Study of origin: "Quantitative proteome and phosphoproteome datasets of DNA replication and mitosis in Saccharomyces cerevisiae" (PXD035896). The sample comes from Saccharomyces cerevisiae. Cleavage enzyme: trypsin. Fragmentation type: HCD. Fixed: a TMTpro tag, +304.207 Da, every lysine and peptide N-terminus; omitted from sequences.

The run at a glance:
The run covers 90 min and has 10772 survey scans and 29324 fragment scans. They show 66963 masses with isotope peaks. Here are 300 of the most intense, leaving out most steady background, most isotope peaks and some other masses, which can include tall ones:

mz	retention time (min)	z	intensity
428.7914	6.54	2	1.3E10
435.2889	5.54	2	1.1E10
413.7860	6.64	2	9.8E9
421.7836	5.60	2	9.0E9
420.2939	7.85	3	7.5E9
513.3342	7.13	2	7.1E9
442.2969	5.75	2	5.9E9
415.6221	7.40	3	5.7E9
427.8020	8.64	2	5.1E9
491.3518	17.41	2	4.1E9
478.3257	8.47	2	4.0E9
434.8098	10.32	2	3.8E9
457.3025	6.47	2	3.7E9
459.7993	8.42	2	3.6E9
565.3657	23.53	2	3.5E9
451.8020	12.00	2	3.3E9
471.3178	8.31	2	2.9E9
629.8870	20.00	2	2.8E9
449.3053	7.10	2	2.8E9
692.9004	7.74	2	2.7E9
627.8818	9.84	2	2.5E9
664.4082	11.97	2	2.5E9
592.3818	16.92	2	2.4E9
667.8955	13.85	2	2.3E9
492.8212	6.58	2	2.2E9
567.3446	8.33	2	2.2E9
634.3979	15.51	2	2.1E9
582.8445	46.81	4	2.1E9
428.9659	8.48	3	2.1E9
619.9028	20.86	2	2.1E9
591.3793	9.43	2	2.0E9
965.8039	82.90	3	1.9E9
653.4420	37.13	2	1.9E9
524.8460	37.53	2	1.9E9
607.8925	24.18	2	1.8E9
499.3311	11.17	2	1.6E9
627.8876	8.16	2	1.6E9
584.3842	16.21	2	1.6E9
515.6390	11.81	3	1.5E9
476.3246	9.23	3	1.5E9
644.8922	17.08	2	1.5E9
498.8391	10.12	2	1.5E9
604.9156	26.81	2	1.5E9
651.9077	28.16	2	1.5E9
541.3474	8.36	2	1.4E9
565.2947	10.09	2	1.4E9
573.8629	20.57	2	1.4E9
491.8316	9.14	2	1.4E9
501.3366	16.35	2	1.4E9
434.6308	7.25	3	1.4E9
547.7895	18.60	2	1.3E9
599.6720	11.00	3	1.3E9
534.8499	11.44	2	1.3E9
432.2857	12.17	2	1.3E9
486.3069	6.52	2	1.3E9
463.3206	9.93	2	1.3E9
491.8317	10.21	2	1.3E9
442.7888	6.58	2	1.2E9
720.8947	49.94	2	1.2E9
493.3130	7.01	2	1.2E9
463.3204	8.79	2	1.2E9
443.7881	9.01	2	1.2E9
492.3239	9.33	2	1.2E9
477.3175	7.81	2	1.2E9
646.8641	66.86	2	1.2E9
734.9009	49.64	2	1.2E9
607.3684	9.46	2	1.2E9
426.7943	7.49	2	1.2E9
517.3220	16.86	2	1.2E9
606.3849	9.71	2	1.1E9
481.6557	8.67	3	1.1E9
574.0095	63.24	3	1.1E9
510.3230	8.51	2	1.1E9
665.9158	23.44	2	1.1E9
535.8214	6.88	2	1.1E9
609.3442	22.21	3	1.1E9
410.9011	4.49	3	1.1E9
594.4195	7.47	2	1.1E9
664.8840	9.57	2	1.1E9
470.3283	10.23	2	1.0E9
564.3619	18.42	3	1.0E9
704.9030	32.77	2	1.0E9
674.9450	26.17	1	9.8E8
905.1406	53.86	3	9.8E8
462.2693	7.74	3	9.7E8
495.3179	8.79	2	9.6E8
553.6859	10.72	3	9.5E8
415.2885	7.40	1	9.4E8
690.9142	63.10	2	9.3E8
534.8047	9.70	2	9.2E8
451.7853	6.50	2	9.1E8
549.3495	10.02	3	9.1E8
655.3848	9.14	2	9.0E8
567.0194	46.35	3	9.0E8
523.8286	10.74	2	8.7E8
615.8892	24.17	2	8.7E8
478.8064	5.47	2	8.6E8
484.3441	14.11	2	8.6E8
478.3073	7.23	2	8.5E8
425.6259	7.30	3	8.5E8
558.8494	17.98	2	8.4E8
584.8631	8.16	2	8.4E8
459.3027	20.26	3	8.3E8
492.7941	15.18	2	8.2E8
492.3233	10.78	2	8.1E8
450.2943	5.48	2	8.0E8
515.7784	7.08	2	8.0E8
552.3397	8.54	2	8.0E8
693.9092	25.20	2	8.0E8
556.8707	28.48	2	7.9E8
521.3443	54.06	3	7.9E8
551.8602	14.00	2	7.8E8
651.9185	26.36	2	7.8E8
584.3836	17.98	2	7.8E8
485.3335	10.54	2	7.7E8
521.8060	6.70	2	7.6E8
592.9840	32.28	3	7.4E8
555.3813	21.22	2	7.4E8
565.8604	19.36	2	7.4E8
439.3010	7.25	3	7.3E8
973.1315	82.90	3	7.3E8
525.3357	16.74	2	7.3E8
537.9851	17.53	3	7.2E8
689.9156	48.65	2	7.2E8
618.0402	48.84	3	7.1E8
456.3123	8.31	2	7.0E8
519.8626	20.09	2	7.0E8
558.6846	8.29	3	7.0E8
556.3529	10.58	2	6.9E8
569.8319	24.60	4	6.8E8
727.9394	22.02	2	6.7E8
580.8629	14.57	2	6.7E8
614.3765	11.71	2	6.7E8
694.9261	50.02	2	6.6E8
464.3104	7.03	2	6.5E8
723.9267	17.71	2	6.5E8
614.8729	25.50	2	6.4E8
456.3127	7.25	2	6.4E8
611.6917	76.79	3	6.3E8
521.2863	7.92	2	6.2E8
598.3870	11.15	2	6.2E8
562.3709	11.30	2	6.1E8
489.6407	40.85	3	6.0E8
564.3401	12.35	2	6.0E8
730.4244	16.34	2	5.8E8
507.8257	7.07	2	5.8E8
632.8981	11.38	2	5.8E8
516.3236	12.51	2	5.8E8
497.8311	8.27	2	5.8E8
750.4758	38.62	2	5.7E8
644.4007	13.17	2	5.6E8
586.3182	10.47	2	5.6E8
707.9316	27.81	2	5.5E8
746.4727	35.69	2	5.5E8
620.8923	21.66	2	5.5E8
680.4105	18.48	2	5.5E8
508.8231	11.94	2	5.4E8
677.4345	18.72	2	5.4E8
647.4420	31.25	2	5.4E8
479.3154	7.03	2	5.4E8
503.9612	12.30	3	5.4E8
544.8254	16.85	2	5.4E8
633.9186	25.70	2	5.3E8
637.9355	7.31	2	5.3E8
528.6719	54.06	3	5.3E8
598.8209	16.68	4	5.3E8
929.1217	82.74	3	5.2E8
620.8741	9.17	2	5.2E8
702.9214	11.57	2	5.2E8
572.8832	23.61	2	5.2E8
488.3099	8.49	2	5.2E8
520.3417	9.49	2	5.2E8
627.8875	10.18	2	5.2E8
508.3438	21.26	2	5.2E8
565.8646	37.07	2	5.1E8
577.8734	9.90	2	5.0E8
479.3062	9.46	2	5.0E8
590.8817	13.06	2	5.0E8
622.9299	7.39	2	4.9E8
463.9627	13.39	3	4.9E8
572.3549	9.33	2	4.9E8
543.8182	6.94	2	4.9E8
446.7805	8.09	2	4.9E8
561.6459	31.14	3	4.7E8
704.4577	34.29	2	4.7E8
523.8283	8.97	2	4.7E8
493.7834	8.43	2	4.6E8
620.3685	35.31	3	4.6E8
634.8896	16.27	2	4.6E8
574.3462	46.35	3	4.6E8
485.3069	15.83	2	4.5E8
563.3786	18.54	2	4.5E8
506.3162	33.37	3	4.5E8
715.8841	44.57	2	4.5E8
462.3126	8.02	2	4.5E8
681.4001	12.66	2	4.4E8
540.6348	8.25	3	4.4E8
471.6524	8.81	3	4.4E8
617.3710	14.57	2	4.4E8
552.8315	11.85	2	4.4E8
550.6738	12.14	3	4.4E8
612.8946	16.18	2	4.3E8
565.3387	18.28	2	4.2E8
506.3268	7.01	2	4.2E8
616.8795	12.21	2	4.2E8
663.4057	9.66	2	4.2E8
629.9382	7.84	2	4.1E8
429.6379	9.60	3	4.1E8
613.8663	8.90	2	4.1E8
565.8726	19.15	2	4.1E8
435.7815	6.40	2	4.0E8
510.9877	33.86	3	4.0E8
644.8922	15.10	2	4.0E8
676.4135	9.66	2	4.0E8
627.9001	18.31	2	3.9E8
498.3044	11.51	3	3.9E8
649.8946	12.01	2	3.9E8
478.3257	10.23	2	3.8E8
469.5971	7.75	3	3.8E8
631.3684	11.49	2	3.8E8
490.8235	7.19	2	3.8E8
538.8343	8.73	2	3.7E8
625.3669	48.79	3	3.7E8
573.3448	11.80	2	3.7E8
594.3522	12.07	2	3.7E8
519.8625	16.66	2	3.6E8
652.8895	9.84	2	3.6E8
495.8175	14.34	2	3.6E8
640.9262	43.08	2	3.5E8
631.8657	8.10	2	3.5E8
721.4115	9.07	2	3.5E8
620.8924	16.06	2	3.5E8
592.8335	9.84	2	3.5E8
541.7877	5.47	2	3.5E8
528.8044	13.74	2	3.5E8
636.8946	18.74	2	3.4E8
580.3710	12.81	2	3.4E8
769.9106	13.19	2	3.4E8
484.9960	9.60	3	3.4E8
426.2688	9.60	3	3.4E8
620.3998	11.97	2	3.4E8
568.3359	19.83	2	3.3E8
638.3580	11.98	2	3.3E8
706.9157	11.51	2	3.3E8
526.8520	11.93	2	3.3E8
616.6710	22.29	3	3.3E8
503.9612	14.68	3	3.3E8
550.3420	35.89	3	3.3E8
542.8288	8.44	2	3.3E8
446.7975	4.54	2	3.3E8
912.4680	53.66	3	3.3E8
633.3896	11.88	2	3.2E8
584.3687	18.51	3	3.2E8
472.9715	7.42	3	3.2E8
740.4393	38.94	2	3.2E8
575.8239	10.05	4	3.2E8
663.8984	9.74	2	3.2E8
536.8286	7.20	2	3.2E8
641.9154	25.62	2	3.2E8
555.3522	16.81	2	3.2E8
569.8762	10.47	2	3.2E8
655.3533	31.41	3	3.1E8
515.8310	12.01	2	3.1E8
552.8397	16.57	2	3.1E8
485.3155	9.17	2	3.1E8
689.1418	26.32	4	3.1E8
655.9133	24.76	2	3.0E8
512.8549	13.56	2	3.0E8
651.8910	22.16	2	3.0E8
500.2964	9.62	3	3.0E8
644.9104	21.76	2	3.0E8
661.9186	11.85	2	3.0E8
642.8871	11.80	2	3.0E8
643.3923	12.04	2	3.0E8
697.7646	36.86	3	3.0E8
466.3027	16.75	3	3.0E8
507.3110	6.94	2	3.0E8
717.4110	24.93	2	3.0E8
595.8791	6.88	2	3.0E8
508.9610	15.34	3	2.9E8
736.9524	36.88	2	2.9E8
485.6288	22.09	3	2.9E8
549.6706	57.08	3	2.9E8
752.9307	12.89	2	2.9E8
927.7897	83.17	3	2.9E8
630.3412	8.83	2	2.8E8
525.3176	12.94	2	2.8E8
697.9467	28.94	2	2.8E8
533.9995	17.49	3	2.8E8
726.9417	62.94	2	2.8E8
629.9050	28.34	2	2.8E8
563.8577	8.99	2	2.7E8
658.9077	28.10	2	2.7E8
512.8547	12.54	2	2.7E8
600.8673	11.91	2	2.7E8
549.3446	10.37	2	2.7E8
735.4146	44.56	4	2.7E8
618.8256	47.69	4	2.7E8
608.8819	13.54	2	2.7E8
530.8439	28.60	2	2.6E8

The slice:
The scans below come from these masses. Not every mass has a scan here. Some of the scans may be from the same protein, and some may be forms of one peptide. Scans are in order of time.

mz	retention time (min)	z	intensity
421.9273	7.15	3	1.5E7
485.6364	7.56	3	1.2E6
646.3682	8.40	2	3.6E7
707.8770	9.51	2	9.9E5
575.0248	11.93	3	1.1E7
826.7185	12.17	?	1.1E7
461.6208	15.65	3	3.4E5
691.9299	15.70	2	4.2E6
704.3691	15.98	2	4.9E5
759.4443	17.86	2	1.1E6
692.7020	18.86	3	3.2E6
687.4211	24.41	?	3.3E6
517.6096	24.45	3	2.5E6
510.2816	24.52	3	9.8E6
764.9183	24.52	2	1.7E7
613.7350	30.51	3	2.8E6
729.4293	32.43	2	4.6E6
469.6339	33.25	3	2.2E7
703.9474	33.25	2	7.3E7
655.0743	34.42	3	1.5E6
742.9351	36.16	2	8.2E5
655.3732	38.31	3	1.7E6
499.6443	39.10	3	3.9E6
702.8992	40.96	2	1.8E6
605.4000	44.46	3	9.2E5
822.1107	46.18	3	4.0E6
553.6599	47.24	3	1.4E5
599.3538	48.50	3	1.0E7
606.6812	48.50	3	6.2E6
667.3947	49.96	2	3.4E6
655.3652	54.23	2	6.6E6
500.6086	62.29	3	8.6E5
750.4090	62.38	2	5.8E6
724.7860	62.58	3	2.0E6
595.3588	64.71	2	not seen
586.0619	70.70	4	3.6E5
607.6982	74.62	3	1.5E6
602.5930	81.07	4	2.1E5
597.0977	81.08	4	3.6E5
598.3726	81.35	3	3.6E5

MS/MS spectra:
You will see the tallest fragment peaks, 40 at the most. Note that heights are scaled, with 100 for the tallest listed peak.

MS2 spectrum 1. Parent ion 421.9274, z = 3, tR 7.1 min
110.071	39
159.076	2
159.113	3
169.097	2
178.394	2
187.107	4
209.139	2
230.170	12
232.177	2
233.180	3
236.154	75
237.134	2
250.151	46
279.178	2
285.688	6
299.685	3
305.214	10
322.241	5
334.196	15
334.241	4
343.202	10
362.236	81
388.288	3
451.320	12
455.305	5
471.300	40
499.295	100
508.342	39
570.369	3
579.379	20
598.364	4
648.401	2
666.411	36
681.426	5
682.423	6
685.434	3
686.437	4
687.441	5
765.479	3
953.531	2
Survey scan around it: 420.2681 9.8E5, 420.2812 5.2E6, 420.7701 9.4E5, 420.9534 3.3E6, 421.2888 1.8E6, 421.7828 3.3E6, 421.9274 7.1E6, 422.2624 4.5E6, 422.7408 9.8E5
Possible peptides:
1) GHVSAGK: very strong, 99%
Source protein: Large ribosomal subunit protein uL15 (RPL28, P02406)
Assigned peaks: imm(H) (110.071) | int(SA) (159.076) | int(VS-CO) (159.113) | int(VS-H2O) (169.097) | int(VS) (187.107) | int(HV-CO) (209.139) | int(HV) (237.134) | b2^2 (250.151) | b3^2 (299.685) | cleaved tag (305.214) | b4-H2O^2 (334.196) | a1 (334.241) | b4^2 (343.202) | b1 (362.236) | y1 (451.320) | a2 (471.300) | b2 (499.295) | y2 (508.342) | a3 (570.369) | y3 (579.379) | b3 (598.364) | y4-H2O (648.401) | y4 (666.411) | y5 (765.479)

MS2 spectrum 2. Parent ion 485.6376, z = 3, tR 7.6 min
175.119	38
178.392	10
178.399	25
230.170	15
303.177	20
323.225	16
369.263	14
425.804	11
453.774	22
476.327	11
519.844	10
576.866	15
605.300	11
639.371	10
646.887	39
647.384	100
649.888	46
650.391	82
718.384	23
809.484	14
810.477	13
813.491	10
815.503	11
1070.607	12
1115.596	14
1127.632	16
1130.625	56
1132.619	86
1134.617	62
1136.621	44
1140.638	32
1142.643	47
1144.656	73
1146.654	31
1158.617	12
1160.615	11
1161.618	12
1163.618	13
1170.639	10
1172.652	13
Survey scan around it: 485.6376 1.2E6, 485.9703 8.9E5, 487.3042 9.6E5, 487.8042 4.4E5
Possible peptides:
1) KITSNQR: strong, 90%
Source protein: Phosphoglycerate kinase (PGK1, P00560)
Assigned peaks: y1 (175.119) | y2 (303.177) | b1^2 (369.263) | b2^2 (425.804) | b3^2 (476.327) | b4^2 (519.844) | b5^2 (576.866) | y5 (605.300) | y6 (718.384)

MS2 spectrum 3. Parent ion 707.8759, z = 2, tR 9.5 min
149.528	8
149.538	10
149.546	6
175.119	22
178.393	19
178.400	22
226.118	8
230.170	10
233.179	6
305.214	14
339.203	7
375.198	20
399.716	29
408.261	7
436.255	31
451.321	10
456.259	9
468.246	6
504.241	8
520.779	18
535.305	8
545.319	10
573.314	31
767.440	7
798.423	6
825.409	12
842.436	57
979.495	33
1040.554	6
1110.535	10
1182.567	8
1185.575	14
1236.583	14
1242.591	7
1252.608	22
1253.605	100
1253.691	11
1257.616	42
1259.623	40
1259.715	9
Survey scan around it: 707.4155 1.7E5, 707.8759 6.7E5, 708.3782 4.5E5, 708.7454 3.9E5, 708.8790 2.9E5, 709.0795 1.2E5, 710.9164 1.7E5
Possible peptides:
1) MHPQLEAER: very strong, 99%
Source protein: COX assembly mitochondrial protein 2 (CMC2, Q3E7A4)
Assigned peaks: y1 (175.119) | int(PQ) (226.118) | cleaved tag (305.214) | int(PQL) (339.203) | y3 (375.198) | b4^2 (399.716) | a1 (408.261) | b1 (436.255) | b5^2 (456.259) | int(PQLE) (468.246) | y4 (504.241) | b6^2 (520.779) | a2 (545.319) | b2 (573.314) | b4 (798.423) | y7-NH3 (825.409) | y7 (842.436) | y8 (979.495) | b6 (1040.554)

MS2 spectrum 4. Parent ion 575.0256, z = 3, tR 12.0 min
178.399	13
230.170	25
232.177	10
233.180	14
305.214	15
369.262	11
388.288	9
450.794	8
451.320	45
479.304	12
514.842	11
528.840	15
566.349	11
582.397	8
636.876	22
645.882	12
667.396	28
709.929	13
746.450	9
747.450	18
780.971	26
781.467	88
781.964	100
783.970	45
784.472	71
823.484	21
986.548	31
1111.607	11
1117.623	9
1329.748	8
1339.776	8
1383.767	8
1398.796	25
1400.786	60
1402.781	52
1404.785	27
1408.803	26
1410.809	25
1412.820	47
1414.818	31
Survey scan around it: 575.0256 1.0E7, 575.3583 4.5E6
Possible peptides:
1) KYGVTDK: very strong, 99%
Source protein: Phosphoglycerate kinase (PGK1, P00560)
Assigned peaks: cleaved tag (305.214) | b1^2 (369.262) | b2^2 (450.794) | y1 (451.320) | b3^2 (479.304) | b4^2 (528.840) | y2 (566.349) | b6^2 (636.876) | y3 (667.396) | y5 (823.484) | y6 (986.548)

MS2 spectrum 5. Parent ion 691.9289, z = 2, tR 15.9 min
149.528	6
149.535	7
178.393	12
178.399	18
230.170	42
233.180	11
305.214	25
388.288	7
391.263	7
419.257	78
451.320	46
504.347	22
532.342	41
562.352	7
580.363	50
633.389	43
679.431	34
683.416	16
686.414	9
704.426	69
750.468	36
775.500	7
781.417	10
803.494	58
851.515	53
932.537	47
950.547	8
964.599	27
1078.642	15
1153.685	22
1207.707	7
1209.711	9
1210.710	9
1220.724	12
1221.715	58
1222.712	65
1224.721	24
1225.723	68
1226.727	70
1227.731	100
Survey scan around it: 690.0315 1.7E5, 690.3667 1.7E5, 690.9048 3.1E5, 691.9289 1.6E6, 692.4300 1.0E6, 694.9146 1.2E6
Possible peptides:
1) NITAVEK: very strong, 99%
Source protein: Succinate dehydrogenase [ubiquinone] flavoprotein subunit, mitochondrial (SDH1, Q00711)
Assigned peaks: cleaved tag (305.214) | a1 (391.263) | b1 (419.257) | y1 (451.320) | a2 (504.347) | b2 (532.342) | y2-H2O (562.352) | y2 (580.363) | b3 (633.389) | y3 (679.431) | precursor-NH3^2 (683.416) | b4-H2O (686.414) | b4 (704.426) | y4 (750.468) | a5 (775.500) | b5 (803.494) | y5 (851.515) | b6 (932.537) | y6 (964.599)

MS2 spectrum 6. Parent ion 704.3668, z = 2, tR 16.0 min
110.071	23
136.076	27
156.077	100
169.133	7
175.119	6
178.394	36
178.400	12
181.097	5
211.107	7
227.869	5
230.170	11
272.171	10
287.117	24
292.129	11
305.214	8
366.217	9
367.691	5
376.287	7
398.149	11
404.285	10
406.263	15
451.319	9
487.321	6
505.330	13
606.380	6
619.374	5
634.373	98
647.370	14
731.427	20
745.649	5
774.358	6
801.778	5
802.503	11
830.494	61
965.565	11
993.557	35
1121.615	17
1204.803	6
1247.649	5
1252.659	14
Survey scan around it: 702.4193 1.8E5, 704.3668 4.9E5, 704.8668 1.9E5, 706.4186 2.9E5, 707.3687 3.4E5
Possible peptides:
1) TVEPVYQMH: very strong, 99%
Source protein: Fatty acid synthase subunit beta (FAS1, P07149)
Assigned peaks: imm(H) (110.071) | imm(Y) (136.076) | y1 (156.077) | y2 (287.117) | int(YQ) (292.129) | cleaved tag (305.214) | y3-NH3 (398.149) | b1 (406.263) | b2-H2O (487.321) | b2 (505.330) | a3 (606.380) | b3 (634.373) | b4 (731.427) | y6 (774.358) | a5 (802.503) | b5 (830.494) | a6 (965.565) | b6 (993.557) | b7 (1121.615) | b8 (1252.659)

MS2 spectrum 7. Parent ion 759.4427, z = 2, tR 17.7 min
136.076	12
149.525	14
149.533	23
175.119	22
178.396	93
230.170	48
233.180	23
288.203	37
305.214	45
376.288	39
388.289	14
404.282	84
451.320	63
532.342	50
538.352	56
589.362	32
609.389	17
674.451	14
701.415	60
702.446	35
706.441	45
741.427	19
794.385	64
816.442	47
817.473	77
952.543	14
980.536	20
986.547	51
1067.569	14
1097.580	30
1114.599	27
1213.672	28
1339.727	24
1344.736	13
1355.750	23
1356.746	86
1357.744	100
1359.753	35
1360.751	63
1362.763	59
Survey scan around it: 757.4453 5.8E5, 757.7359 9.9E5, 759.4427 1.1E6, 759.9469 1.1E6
Possible peptides:
1) VQGIDYSK: very strong, 99%
Source protein: Deoxyhypusine synthase (DYS1, P38791)
Assigned peaks: imm(Y) (136.076) | cleaved tag (305.214) | a1 (376.288) | b1 (404.282) | y1 (451.320) | b2 (532.342) | y2 (538.352) | b3 (589.362) | a4 (674.451) | y3 (701.415) | b4 (702.446) | y4 (816.442) | b5 (817.473) | a6 (952.543) | b6 (980.536) | y6 (986.547) | b7 (1067.569) | y7-NH3 (1097.580) | y7 (1114.599)

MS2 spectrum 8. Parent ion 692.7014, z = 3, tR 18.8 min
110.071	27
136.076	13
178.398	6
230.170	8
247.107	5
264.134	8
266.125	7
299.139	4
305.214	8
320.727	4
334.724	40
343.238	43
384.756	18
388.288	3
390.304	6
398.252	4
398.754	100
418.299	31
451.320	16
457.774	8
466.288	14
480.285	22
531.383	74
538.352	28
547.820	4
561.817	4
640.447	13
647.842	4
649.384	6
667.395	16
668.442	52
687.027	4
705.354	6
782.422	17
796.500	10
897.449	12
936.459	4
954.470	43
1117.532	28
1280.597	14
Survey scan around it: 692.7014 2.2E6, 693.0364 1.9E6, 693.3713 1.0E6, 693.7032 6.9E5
Possible peptides:
1) LLHQYYGDDESK: very strong, 99%
Source protein: Fatty acid synthase subunit beta (FAS1, P07149)
Assigned peaks: imm(H) (110.071) | imm(Y) (136.076) | int(HQ) (266.125) | cleaved tag (305.214) | b3^2 (334.724) | a1 (390.304) | b4^2 (398.754) | b1 (418.299) | y1 (451.320) | b5^2 (480.285) | b2 (531.383) | y2 (538.352) | b6^2 (561.817) | a3 (640.447) | b8^2 (647.842) | y3-H2O (649.384) | y3 (667.395) | b3 (668.442) | precursor-NH3^3 (687.027) | b9^2 (705.354) | y4 (782.422) | b4 (796.500) | y5 (897.449) | y6-H2O (936.459) | y6 (954.470) | y7 (1117.532) | y8 (1280.597)

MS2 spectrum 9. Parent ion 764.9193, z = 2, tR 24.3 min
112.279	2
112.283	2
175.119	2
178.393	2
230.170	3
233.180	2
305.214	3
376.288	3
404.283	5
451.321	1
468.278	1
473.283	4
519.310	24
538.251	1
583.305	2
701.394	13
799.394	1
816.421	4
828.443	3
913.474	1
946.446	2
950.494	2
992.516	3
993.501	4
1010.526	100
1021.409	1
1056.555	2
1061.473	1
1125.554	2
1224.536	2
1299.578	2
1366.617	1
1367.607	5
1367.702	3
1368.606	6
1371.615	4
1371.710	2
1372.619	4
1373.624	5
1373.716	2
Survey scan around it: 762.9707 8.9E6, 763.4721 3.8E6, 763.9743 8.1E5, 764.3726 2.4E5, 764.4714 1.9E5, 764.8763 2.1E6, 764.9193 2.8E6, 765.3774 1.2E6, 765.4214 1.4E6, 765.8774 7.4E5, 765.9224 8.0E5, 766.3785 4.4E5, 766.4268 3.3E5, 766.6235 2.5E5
Possible peptides:
1) VDPPDVEQLGR: very strong, 99%
Source protein: Mitochondrial FAD-linked sulfhydryl oxidase ERV1 (ERV1, P27882)
Assigned peaks: y1 (175.119) | cleaved tag (305.214) | a1 (376.288) | b1 (404.283) | y4 (473.283) | b2 (519.310) | int(PPDVE) (538.251) | y6 (701.394) | y7-NH3 (799.394) | y7 (816.421) | b5 (828.443) | y8 (913.474) | y9-H2O (992.516) | y9-NH3 (993.501) | y9 (1010.526) | b7 (1056.555) | y10 (1125.554)

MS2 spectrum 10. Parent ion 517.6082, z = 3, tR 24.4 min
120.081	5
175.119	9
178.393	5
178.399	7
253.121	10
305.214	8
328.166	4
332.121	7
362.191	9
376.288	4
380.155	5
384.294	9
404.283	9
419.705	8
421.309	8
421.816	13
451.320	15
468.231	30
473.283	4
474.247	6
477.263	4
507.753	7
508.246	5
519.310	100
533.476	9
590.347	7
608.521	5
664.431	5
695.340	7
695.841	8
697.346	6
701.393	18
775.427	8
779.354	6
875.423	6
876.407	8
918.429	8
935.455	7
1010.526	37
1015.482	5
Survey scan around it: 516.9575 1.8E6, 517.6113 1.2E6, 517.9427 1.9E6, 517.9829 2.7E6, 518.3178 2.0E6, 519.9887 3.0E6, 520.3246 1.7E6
Relative to scan 9, this peptide measures about 21.98 Da heavier. Recurring here: scan 9's b1, b2, y1 and y4. Moved by the same mass: scan 9's y8 to 935.455.
Possible peptides:
1) VDPPDVEQLGR and a sodium ion in place of a proton (+21.982 Da), position not fixed by the fragments: strong, 90%
Source protein: Mitochondrial FAD-linked sulfhydryl oxidase ERV1 (ERV1, P27882)
Assigned peaks: y1 (175.119) | cleaved tag (305.214) | y6^2 (362.191) | a1 (376.288) | b1 (404.283) | y7^2 (419.705) | y8^2 (468.231) | y4 (473.283) | y9-H2O^2 (507.753) | y9-NH3^2 (508.246) | b2 (519.310) | y8-NH3 (918.429) | y8 (935.455) | y9-NH3 (1015.482)

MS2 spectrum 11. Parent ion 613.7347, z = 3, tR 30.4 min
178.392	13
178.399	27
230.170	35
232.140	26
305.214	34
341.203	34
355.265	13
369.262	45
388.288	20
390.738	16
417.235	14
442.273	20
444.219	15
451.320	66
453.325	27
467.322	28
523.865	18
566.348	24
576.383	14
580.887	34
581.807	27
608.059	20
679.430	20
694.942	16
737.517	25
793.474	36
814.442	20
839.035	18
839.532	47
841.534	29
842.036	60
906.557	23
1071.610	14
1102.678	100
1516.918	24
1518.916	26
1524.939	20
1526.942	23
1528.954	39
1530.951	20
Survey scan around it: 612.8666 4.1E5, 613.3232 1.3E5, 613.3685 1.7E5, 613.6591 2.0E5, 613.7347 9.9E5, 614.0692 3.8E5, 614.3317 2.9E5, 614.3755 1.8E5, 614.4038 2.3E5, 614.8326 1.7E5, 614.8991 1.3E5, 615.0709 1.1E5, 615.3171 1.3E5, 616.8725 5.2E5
Possible peptides:
1) KPVLNLDK: very strong, 99%
Source protein: Large ribosomal subunit protein uL15 (RPL28, P02406)
Assigned peaks: cleaved tag (305.214) | b1^2 (369.262) | y1 (451.320) | b3^2 (467.322) | b4^2 (523.865) | y2 (566.348) | b5^2 (580.887) | precursor-NH3^3 (608.059) | y3 (679.430) | b7^2 (694.942) | b1 (737.517) | y4 (793.474) | y5 (906.557) | y7 (1102.678)

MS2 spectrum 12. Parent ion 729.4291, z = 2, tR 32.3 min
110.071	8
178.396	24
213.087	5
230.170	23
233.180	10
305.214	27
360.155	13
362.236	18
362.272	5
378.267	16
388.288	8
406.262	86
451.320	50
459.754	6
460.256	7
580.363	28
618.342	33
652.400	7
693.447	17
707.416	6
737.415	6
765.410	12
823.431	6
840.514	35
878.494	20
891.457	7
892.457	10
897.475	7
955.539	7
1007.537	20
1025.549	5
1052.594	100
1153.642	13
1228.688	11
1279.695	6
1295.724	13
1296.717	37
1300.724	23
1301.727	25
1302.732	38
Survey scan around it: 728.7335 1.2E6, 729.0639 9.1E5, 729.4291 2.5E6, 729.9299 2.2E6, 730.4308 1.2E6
Possible peptides:
1) TPDFLEK: very strong, 99%
Source protein: Ino eighty subunit 3 (IES3, Q12345)
Assigned peaks: int(PD) (213.087) | cleaved tag (305.214) | int(PDF) (360.155) | a1 (378.267) | b1 (406.262) | y1 (451.320) | y2 (580.363) | b3 (618.342) | y3 (693.447) | a4 (737.415) | b4 (765.410) | y4 (840.514) | b5 (878.494) | y5 (955.539) | b6 (1007.537) | y6 (1052.594)

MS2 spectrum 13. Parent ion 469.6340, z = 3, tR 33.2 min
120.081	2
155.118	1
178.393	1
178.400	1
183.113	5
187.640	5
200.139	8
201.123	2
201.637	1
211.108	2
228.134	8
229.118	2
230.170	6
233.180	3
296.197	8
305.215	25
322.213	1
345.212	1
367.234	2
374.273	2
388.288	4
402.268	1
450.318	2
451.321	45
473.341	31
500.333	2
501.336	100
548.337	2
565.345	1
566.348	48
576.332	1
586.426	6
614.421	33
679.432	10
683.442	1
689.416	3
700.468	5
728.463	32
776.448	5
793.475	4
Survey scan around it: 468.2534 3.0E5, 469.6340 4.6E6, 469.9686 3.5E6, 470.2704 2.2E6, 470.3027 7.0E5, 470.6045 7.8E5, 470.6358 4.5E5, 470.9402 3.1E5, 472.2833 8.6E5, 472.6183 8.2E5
Against scan 11, this peptide measures about 432.30 Da lighter. Shared peaks include scan 11's y1, y2, y3 and y4.
Possible peptides:
1) PVLNLDK: very strong, 99%
Source protein: Large ribosomal subunit protein uL15 (RPL28, P02406)
Assigned peaks: int(LN-CO) (200.139) | int(LD-CO) (201.123) | int(LN) (228.134) | int(LD) (229.118) | cleaved tag (305.215) | a1 (374.273) | b1 (402.268) | y1 (451.321) | a2 (473.341) | b2 (501.336) | y2-H2O (548.337) | y2 (566.348) | a3 (586.426) | b3 (614.421) | y3 (679.432) | a4 (700.468) | b4 (728.463) | y4-NH3 (776.448) | y4 (793.475)

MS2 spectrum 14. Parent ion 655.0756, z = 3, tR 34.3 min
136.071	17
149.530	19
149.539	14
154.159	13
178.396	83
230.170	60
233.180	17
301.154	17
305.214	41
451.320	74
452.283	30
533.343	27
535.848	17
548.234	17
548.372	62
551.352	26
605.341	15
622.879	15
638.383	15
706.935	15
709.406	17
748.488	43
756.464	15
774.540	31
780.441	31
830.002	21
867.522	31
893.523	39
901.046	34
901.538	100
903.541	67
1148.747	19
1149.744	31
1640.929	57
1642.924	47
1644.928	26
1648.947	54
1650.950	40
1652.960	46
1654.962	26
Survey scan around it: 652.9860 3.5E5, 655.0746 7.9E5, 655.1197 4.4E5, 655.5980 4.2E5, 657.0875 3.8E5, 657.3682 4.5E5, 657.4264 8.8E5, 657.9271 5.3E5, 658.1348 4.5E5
Possible peptides:
1) FVSKLAEEK: very strong, 99%
Source protein: Large ribosomal subunit protein uL15 (RPL28, P02406)
Assigned peaks: cleaved tag (305.214) | y1 (451.320) | b1 (452.283) | b2-H2O (533.343) | b4^2 (535.848) | b2 (551.352) | b3 (638.383) | y7^2 (706.935) | y3 (709.406) | y8^2 (756.464) | y4 (780.441) | y5 (893.523)

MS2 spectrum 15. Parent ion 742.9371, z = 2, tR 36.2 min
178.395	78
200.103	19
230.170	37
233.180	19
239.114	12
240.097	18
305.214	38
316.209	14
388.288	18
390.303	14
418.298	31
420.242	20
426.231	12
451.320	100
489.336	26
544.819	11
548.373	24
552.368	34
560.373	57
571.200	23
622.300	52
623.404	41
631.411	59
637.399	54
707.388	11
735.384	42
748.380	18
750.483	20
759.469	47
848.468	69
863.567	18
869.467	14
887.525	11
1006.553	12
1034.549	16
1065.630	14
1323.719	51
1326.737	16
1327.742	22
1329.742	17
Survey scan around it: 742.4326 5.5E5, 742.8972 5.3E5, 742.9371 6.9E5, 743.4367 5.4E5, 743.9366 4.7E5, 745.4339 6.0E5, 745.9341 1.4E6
Possible peptides:
1) DSDLLWK: very strong, 98%
Source protein: Ceramide synthase LAG1 (LAG1, P38703)
Assigned peaks: cleaved tag (305.214) | b1 (420.242) | y1 (451.320) | b3 (622.300) | y2 (637.399) | a4 (707.388) | b4 (735.384) | y3 (750.483) | b5 (848.468) | y4 (863.567) | a6 (1006.553) | b6 (1034.549) | y6 (1065.630)

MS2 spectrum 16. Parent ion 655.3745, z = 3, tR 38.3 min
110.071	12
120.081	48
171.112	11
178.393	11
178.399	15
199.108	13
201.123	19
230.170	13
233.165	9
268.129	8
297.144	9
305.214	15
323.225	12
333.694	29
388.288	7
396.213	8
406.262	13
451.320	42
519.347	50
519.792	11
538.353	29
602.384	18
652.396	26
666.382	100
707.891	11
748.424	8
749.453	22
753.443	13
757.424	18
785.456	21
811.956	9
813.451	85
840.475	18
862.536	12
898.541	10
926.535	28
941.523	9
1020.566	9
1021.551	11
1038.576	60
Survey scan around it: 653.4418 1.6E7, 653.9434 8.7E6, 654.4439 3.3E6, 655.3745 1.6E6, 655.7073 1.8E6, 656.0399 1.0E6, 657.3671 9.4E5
Possible peptides:
1) TLM[Oxidation]FIPTSTNSK: very strong, 99%
Source protein: RNA polymerase-associated protein LEO1 (LEO1, P38439)
Assigned peaks: imm(F) (120.081) | int(PT-CO) (171.112) | int(PT) (199.108) | cleaved tag (305.214) | b1 (406.262) | y1 (451.320) | b2 (519.347) | y7^2 (519.792) | y2 (538.353) | b3-CH4SO (602.384) | y3 (652.396) | b3 (666.382) | b4-CH4SO (749.453) | y4 (753.443) | a4 (785.456) | b4 (813.451) | y5 (840.475) | b5-CH4SO (862.536) | a5 (898.541) | b5 (926.535) | y6 (941.523) | y7-H2O (1020.566) | y7-NH3 (1021.551) | y7 (1038.576)

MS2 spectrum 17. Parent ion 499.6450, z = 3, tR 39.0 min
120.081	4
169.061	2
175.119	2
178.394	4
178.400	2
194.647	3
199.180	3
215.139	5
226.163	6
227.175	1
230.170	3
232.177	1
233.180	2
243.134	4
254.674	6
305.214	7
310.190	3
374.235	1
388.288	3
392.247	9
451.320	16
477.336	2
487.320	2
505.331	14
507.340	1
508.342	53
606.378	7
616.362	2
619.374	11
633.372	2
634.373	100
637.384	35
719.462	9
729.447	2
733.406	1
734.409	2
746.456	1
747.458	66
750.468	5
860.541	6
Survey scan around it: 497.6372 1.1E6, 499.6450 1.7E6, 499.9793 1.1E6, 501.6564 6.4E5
Possible peptides:
1) SLELLEGK: very strong, 99%
Source protein: Phosphoglycerate kinase (PGK1, P00560)
Assigned peaks: int(LL-CO) (199.180) | int(LE-CO) (215.139) | y1^2 (226.163) | int(LL) (227.175) | int(LE) (243.134) | y2^2 (254.674) | cleaved tag (305.214) | y3-H2O^2 (310.190) | b1 (392.247) | y1 (451.320) | a2 (477.336) | b2-H2O (487.320) | b2 (505.331) | y2 (508.342) | a3 (606.378) | b3-H2O (616.362) | y3-H2O (619.374) | b3 (634.373) | y3 (637.384) | a4 (719.462) | b4-H2O (729.447) | b4 (747.458) | y4 (750.468) | b5 (860.541)

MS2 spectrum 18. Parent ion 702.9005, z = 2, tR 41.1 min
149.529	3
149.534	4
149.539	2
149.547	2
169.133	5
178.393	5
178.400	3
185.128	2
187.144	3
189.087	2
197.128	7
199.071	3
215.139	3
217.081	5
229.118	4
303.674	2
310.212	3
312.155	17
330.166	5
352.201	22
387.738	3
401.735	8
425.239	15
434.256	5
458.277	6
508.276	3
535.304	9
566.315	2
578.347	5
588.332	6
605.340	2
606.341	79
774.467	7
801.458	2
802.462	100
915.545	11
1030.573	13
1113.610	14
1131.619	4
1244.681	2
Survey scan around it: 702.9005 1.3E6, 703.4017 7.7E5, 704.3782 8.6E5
Possible peptides:
1) ETAPVIDTLAA: very strong, 99%
Source protein: Large ribosomal subunit protein uL15 (RPL28, P02406)
Assigned peaks: int(PV-CO) (169.133) | int(LA) (185.128) | int(TL-CO) (187.144) | int(DT-CO) (189.087) | int(PV) (197.128) | int(DT-H2O) (199.071) | int(TL) (215.139) | int(DT) (217.081) | int(ID) (229.118) | int(PVI) (310.212) | int(IDT-H2O) (312.155) | int(IDT) (330.166) | int(PVID) (425.239) | b1 (434.256) | b2 (535.304) | a3 (578.347) | b3-H2O (588.332) | b3 (606.341) | a5 (774.467) | b5 (802.462) | b6 (915.545) | b7 (1030.573) | b8-H2O (1113.610) | b8 (1131.619)

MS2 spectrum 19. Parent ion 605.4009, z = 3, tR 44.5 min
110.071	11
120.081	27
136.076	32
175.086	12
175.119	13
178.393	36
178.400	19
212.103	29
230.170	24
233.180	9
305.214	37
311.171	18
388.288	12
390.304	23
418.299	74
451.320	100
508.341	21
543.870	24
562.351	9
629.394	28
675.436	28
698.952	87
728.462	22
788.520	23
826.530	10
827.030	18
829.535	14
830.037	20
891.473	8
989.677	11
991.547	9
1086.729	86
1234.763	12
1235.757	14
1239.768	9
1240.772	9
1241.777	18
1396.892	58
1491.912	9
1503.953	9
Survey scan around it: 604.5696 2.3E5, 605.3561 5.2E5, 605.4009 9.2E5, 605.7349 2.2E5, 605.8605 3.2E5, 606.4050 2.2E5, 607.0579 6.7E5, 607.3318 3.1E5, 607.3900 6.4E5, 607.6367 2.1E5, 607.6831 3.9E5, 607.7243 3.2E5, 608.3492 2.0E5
Possible peptides:
1) IPNVPVIVKAR: very strong, 99%
Source protein: Large ribosomal subunit protein uL15 (RPL28, P02406)
Assigned peaks: y1 (175.119) | int(PN) (212.103) | cleaved tag (305.214) | int(PNV) (311.171) | a1 (390.304) | b1 (418.299) | y7^2 (543.870) | b3 (629.394) | y10^2 (698.952) | b4 (728.462) | y6 (989.677) | y7 (1086.729) | y10 (1396.892)

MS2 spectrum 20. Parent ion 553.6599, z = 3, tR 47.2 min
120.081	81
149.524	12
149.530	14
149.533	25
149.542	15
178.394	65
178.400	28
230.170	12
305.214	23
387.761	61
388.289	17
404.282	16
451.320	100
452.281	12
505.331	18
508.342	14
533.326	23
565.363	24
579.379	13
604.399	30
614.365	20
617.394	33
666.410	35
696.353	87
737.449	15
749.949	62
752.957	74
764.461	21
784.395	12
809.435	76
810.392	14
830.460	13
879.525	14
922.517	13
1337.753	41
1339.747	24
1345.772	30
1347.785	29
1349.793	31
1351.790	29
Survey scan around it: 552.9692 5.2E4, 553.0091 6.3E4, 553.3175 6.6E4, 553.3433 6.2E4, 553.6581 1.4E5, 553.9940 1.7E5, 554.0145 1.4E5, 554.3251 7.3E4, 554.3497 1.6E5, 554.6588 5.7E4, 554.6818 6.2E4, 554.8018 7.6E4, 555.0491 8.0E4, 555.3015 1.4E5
Possible peptides:
1) FEDLLATNK: strong, 95%
Source protein: Ino eighty subunit 3 (IES3, Q12345)
Assigned peaks: imm(F) (120.081) | cleaved tag (305.214) | y1 (451.320) | b1 (452.281) | y2 (565.363) | y3 (666.410) | b3 (696.353) | y4 (737.449) | b4 (809.435) | b5 (922.517)

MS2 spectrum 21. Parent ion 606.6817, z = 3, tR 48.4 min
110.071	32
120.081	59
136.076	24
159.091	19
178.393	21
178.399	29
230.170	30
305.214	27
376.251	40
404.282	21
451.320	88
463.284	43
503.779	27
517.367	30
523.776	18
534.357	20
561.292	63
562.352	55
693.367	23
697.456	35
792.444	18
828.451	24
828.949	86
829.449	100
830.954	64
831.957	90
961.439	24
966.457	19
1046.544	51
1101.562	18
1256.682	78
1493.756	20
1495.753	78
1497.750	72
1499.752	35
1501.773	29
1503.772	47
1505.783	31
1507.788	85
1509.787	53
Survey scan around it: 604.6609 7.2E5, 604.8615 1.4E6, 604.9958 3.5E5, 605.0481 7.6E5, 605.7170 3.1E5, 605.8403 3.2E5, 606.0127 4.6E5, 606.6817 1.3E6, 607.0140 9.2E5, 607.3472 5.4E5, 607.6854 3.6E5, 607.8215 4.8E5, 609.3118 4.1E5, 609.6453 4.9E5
Possible peptides:
1) ASVPIPDDFVK with a sodium ion in place of a proton (+21.982 Da) (unlocalised): strong, 90%
Source protein: Deoxyhypusine synthase (DYS1, P38791)
Assigned peaks: imm(F) (120.081) | cleaved tag (305.214) | b1 (376.251) | y1 (451.320) | b2 (463.284) | y6^2 (523.776) | a3 (534.357) | b3 (562.352) | y3 (697.456) | y6 (1046.544) | y8 (1256.682)

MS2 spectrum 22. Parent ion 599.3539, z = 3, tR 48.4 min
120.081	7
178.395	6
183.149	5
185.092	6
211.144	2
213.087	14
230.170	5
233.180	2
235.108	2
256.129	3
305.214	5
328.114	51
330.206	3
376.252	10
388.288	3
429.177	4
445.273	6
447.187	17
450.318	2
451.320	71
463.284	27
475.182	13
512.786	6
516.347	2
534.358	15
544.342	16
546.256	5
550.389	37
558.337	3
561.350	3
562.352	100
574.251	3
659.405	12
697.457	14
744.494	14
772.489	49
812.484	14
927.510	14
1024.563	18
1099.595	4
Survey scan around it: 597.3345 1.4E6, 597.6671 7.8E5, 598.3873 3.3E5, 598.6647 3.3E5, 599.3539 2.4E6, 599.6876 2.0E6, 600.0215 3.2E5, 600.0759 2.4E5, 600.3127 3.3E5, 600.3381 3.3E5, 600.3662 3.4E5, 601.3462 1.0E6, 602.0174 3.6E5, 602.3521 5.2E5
Relative to scan 21, the neutral mass is about 21.98 Da lighter. Recurring here: scan 21's b1, b2, b3, y1 and y3. Shifted by that mass, divided by the ion's charge: scan 21's y6 to 1024.563, y6^2 to 512.786.
Possible peptides:
1) ASVPIPDDFVK: very strong, 99%
Source protein: Deoxyhypusine synthase (DYS1, P38791)
Assigned peaks: imm(F) (120.081) | int(PI-CO) (183.149) | int(PD-CO) (185.092) | int(PI) (211.144) | int(PD) (213.087) | cleaved tag (305.214) | int(PDD) (328.114) | b1 (376.252) | b2-H2O (445.273) | y1 (451.320) | b2 (463.284) | int(PDDF) (475.182) | y6^2 (512.786) | a3 (534.358) | b3-H2O (544.342) | y2 (550.389) | b3 (562.352) | int(PDDFV) (574.251) | b4 (659.405) | y3 (697.457) | a5 (744.494) | b5 (772.489) | y4 (812.484) | y5 (927.510) | y6 (1024.563) | b8 (1099.595)

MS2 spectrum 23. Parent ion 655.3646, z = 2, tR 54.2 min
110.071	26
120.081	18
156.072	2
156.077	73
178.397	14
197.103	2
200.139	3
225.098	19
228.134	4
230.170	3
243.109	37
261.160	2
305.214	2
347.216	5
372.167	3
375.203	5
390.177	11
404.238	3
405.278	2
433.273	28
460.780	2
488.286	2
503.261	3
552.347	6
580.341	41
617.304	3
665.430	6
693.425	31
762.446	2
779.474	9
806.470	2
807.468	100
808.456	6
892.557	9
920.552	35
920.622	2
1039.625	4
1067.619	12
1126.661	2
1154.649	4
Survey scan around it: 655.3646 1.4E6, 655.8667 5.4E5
Possible peptides:
1) QFLNIFSH: very strong, 99%
Source protein: Mitochondrial FAD-linked sulfhydryl oxidase ERV1 (ERV1, P27882)
Assigned peaks: imm(H) (110.071) | imm(F) (120.081) | y1 (156.077) | int(LN-CO) (200.139) | y2-H2O (225.098) | int(LN) (228.134) | y2 (243.109) | int(FL) (261.160) | cleaved tag (305.214) | y3-H2O (372.167) | int(FLN) (375.203) | y3 (390.177) | a1 (405.278) | b1 (433.273) | int(FLNI) (488.286) | y4 (503.261) | a2 (552.347) | b2 (580.341) | y5 (617.304) | a3 (665.430) | b3 (693.425) | a4 (779.474) | b4 (807.468) | a5 (892.557) | b5 (920.552) | a6 (1039.625) | b6 (1067.619) | a7 (1126.661) | b7 (1154.649)

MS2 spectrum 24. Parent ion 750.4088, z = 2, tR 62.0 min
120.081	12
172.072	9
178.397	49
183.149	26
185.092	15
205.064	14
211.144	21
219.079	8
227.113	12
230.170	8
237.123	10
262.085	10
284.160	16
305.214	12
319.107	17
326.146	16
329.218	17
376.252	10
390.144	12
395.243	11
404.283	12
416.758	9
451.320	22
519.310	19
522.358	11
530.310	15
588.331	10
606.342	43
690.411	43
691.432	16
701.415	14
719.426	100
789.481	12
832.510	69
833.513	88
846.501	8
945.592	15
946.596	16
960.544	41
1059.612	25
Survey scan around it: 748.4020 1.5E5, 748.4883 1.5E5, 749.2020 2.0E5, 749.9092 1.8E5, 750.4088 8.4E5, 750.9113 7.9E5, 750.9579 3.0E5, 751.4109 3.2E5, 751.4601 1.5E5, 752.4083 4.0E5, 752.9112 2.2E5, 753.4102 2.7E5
Possible peptides:
1) VDSIIIGGGM[Oxidation]AF: very strong, 99%
Source protein: Phosphoglycerate kinase (PGK1, P00560)
Assigned peaks: imm(F) (120.081) | int(GGG) (172.072) | y2 (237.123) | int(GGM[Oxidation]) (262.085) | cleaved tag (305.214) | int(GGGM[Oxidation]) (319.107) | b1 (404.283) | b2 (519.310) | b3-H2O (588.331) | b3 (606.342) | a4 (691.432) | b4-H2O (701.415) | b4 (719.426) | b5 (832.510) | b6 (945.592) | b6 13C (946.596)

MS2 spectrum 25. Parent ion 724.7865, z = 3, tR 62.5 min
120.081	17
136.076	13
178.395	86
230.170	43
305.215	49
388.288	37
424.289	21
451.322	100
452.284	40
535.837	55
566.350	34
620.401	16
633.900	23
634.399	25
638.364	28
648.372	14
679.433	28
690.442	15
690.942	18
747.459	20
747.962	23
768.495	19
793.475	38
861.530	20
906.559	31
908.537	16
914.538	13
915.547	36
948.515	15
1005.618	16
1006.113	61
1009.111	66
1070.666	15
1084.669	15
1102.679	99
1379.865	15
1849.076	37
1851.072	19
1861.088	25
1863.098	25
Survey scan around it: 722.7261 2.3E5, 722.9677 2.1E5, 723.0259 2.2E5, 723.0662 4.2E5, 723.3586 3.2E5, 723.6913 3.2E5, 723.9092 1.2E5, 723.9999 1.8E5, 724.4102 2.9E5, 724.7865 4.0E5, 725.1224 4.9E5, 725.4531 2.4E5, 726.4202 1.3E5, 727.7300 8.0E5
Against scan 11, the neutral mass is about 333.16 Da heavier. Recurring here: that scan's y1, y2, y3, y4, y5 and y7. Shifted by that mass, divided by the ion's charge: that scan's b1 to 1070.666 (b3 here), b1^2 to 535.837 (b3^2 here), b3^2 to 633.900 (b5^2 here), b4^2 to 690.442 (b6^2 here), b5^2 to 747.459 (b7^2 here).
Possible peptides:
1) FWKPVLNLDK: very strong, 99%
Source protein: Large ribosomal subunit protein uL15 (RPL28, P02406)
Assigned peaks: imm(F) (120.081) | cleaved tag (305.215) | a1 (424.289) | y1 (451.322) | b1 (452.284) | b3^2 (535.837) | y2 (566.350) | b5^2 (633.900) | b5^2 13C (634.399) | b2 (638.364) | y3 (679.433) | b6^2 (690.442) | b6^2 13C (690.942) | b7^2 (747.459) | b7^2 13C (747.962) | y4 (793.475) | y5 (906.559) | y6 (1005.618) | b3 (1070.666) | y7-H2O (1084.669) | y7 (1102.679) | b6 (1379.865)

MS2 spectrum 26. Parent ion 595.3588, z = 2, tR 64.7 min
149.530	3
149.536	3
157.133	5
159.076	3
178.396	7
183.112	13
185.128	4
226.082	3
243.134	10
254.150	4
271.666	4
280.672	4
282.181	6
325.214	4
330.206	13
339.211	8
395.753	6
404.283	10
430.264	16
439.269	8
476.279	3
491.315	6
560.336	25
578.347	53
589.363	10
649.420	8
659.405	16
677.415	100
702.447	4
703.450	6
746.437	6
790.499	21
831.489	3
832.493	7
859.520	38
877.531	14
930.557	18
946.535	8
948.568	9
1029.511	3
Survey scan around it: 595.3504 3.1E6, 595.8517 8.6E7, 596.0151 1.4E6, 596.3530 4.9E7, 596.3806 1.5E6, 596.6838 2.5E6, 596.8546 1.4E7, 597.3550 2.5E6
Possible peptides:
1) NGLLENIL: moderate, 65%
2) something unlisted: very weak, 35%
Source protein: Ino eighty subunit 3 (IES3, Q12345), if the peptide is right
Assigned peaks: b2 (476.279) | b3 (589.363) | b4 (702.447) | b5 (831.489)

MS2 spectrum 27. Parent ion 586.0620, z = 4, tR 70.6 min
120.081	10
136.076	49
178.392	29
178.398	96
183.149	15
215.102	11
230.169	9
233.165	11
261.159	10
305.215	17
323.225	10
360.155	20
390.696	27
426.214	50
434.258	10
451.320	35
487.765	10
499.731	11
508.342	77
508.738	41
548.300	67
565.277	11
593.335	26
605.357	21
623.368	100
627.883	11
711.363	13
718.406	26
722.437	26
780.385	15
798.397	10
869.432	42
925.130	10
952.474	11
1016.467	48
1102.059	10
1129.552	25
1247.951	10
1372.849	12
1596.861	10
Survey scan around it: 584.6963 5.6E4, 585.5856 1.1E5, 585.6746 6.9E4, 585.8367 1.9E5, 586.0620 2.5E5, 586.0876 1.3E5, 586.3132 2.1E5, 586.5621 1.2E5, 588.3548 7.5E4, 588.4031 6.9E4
Possible peptides:
1) ENYSAM[Oxidation]IFETIVDGK: very strong, 99%
Source protein: Fatty acid synthase subunit beta (FAS1, P07149)
Assigned peaks: imm(F) (120.081) | imm(Y) (136.076) | int(VD) (215.102) | int(IF-CO) (233.165) | int(IF) (261.159) | cleaved tag (305.215) | b1 (434.258) | y1 (451.320) | y2 (508.342) | b2 (548.300) | y3-H2O (605.357) | y3 (623.368) | b3 (711.363) | y4 (722.437) | b4-H2O (780.385) | b4 (798.397) | b5 (869.432) | b6-CH4SO (952.474) | b6 (1016.467) | b7 (1129.552)

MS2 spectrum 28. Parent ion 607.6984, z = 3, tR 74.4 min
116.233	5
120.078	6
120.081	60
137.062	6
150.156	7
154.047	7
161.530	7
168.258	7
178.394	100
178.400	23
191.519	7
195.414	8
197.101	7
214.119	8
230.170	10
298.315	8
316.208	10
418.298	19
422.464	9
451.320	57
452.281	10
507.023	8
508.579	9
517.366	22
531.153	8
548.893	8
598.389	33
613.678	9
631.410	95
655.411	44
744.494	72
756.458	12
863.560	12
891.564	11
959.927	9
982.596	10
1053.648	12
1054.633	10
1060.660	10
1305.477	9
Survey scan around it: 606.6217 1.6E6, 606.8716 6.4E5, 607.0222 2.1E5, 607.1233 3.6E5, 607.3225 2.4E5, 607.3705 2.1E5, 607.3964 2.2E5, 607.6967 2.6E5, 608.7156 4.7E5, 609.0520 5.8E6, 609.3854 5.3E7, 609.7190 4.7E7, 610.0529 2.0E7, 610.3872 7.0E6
Possible peptides:
1) LVNLFSSTGFK: very strong, 99%
Source protein: Mediator of RNA polymerase II transcription subunit 20 (SRB2, P34162)
Assigned peaks: imm(F) (120.081) | int(VN) (214.119) | b1 (418.298) | y1 (451.320) | b2 (517.366) | y2 (598.389) | b3 (631.410) | y3 (655.411) | b4 (744.494) | y4 (756.458) | b5 (891.564)

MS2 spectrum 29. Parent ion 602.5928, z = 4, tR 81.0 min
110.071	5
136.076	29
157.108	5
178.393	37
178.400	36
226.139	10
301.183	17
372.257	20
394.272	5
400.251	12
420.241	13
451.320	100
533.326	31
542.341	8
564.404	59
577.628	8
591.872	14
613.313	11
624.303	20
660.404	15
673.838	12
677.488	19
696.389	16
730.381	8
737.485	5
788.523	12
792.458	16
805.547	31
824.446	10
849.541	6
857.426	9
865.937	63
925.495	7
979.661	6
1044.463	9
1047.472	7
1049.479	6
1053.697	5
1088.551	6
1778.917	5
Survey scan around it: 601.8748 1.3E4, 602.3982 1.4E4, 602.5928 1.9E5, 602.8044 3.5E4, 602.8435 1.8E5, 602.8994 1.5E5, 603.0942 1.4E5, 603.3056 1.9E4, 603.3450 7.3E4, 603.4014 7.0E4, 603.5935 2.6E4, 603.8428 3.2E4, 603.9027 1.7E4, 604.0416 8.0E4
Possible peptides: no reliable match

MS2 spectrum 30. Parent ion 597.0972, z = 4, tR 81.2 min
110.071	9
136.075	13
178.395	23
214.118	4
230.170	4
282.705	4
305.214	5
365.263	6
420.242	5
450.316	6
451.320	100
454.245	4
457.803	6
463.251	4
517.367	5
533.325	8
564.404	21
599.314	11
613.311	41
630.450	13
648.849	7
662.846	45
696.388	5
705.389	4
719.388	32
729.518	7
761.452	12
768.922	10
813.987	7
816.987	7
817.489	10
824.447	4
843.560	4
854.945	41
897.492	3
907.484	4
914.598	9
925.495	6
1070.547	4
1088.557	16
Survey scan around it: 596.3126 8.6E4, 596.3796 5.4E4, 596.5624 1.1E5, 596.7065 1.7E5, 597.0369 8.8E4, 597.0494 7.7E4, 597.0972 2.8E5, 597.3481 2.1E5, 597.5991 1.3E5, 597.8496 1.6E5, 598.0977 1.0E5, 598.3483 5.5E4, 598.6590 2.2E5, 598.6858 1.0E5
Possible peptides:
1) DLYQTYHVLVGDLIK: very strong, 99%
Source protein: Fatty acid synthase subunit beta (FAS1, P07149)
Assigned peaks: imm(H) (110.071) | imm(Y) (136.075) | y2^2 (282.705) | cleaved tag (305.214) | b1 (420.242) | y1 (451.320) | b2 (533.325) | y2 (564.404) | b7^2 (613.311) | b8^2 (662.846) | b3 (696.388) | b9^2 (719.388) | b10^2 (768.922) | b4 (824.447) | b12^2 (854.945) | b5-H2O (907.484) | b5 (925.495) | b6-H2O (1070.547) | b6 (1088.557)

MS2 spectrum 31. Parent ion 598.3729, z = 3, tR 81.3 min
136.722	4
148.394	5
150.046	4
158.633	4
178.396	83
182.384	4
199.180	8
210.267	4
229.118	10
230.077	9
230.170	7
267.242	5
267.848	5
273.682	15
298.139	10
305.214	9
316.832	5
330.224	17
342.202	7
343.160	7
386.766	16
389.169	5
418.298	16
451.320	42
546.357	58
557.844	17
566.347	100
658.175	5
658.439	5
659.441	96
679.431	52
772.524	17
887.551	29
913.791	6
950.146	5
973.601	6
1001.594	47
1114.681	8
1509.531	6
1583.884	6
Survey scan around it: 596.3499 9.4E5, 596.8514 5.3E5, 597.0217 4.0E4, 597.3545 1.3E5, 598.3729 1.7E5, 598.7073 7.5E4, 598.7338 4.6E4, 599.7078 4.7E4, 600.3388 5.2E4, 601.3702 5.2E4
Possible peptides:
1) IQLIDNLLDK: very strong, 99%
Source protein: Phosphoglycerate kinase (PGK1, P00560)
Assigned peaks: int(ID) (229.118) | int(DN) (230.077) | cleaved tag (305.214) | int(LID) (342.202) | int(IDN) (343.160) | b1 (418.298) | y1 (451.320) | b2 (546.357) | y2 (566.347) | b3 (659.441) | y3 (679.431) | b4 (772.524) | b5 (887.551) | a6 (973.601) | b6 (1001.594) | b7 (1114.681)

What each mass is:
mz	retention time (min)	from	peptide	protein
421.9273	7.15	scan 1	GHVSAGK	RPL28
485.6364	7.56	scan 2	KITSNQR	PGK1
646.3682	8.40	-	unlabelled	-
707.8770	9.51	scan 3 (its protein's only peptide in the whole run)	MHPQLEAER	CMC2 (rests on one peptide)
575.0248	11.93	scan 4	KYGVTDK	PGK1
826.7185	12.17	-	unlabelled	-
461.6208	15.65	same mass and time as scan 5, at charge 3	NITAVEK	SDH1
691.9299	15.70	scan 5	NITAVEK	SDH1
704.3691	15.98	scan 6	TVEPVYQMH	FAS1
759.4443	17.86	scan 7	VQGIDYSK	DYS1
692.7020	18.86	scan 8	LLHQYYGDDESK	FAS1
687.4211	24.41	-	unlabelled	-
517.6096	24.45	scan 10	VDPPDVEQLGR + a sodium ion in place of a proton (+21.982 Da) (site open)	ERV1
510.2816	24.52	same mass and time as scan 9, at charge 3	VDPPDVEQLGR	ERV1
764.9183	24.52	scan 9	VDPPDVEQLGR	ERV1
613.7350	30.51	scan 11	KPVLNLDK	RPL28
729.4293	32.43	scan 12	TPDFLEK	IES3
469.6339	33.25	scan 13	PVLNLDK	RPL28
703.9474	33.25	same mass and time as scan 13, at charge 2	PVLNLDK	RPL28
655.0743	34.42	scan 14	FVSKLAEEK	RPL28
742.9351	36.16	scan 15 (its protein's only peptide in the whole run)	DSDLLWK	LAG1 (rests on one peptide)
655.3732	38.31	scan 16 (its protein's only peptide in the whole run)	TLM[Oxidation]FIPTSTNSK	LEO1 (rests on one peptide)
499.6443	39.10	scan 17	SLELLEGK	PGK1
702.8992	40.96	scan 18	ETAPVIDTLAA	RPL28
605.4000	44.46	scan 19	IPNVPVIVKAR	RPL28
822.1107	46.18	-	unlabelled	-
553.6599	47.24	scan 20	FEDLLATNK	IES3
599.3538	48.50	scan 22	ASVPIPDDFVK	DYS1
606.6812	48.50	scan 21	ASVPIPDDFVK plus a sodium ion in place of a proton (+21.982 Da), site not determined	DYS1
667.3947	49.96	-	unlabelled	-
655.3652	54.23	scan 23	QFLNIFSH	ERV1
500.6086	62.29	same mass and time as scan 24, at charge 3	VDSIIIGGGM[Oxidation]AF	PGK1
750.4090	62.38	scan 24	VDSIIIGGGM[Oxidation]AF	PGK1
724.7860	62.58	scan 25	FWKPVLNLDK	RPL28
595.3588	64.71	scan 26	NGLLENIL (uncertain)	IES3, if the peptide is right
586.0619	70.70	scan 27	ENYSAM[Oxidation]IFETIVDGK	FAS1
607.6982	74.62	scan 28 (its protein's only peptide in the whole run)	LVNLFSSTGFK	SRB2 (rests on one peptide)
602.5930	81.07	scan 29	unlabelled	-
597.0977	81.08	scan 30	DLYQTYHVLVGDLIK	FAS1
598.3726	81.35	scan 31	IQLIDNLLDK	PGK1

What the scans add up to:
- Scans 1, 11, 13, 14, 18, 19 and 25: 7 peptides of Large ribosomal subunit protein uL15 (RPL28, P02406). These scans cover residues 13-19, 68-77, 97-107 and 118-137 of its 149 residues.
- Scans 2, 4, 17, 24 and 31: 5 peptides of Phosphoglycerate kinase (PGK1, P00560). These scans cover residues 33-39, 219-240, 380-386 and 397-404 of its 416 residues.
- Scans 6, 8, 27 and 30: 4 peptides of Fatty acid synthase subunit beta (FAS1, P07149). These scans cover residues 175-189, 1085-1096, 1426-1434 and 1731-1745 of its 2051 residues.
- Scans 7, 21 and 22: 2 peptides of Deoxyhypusine synthase (DYS1, P38791). These scans cover residues 19-37 of its 387 residues.
- Scans 9, 10 and 23: 2 peptides of Mitochondrial FAD-linked sulfhydryl oxidase ERV1 (ERV1, P27882). These scans cover residues 82-92 and 119-126 of its 189 residues.
- Scans 12 and 20: 2 peptides of Ino eighty subunit 3 (IES3, Q12345). These scans cover residues 3-11 and 28-34 of its 250 residues. Scan 26 may belong here too.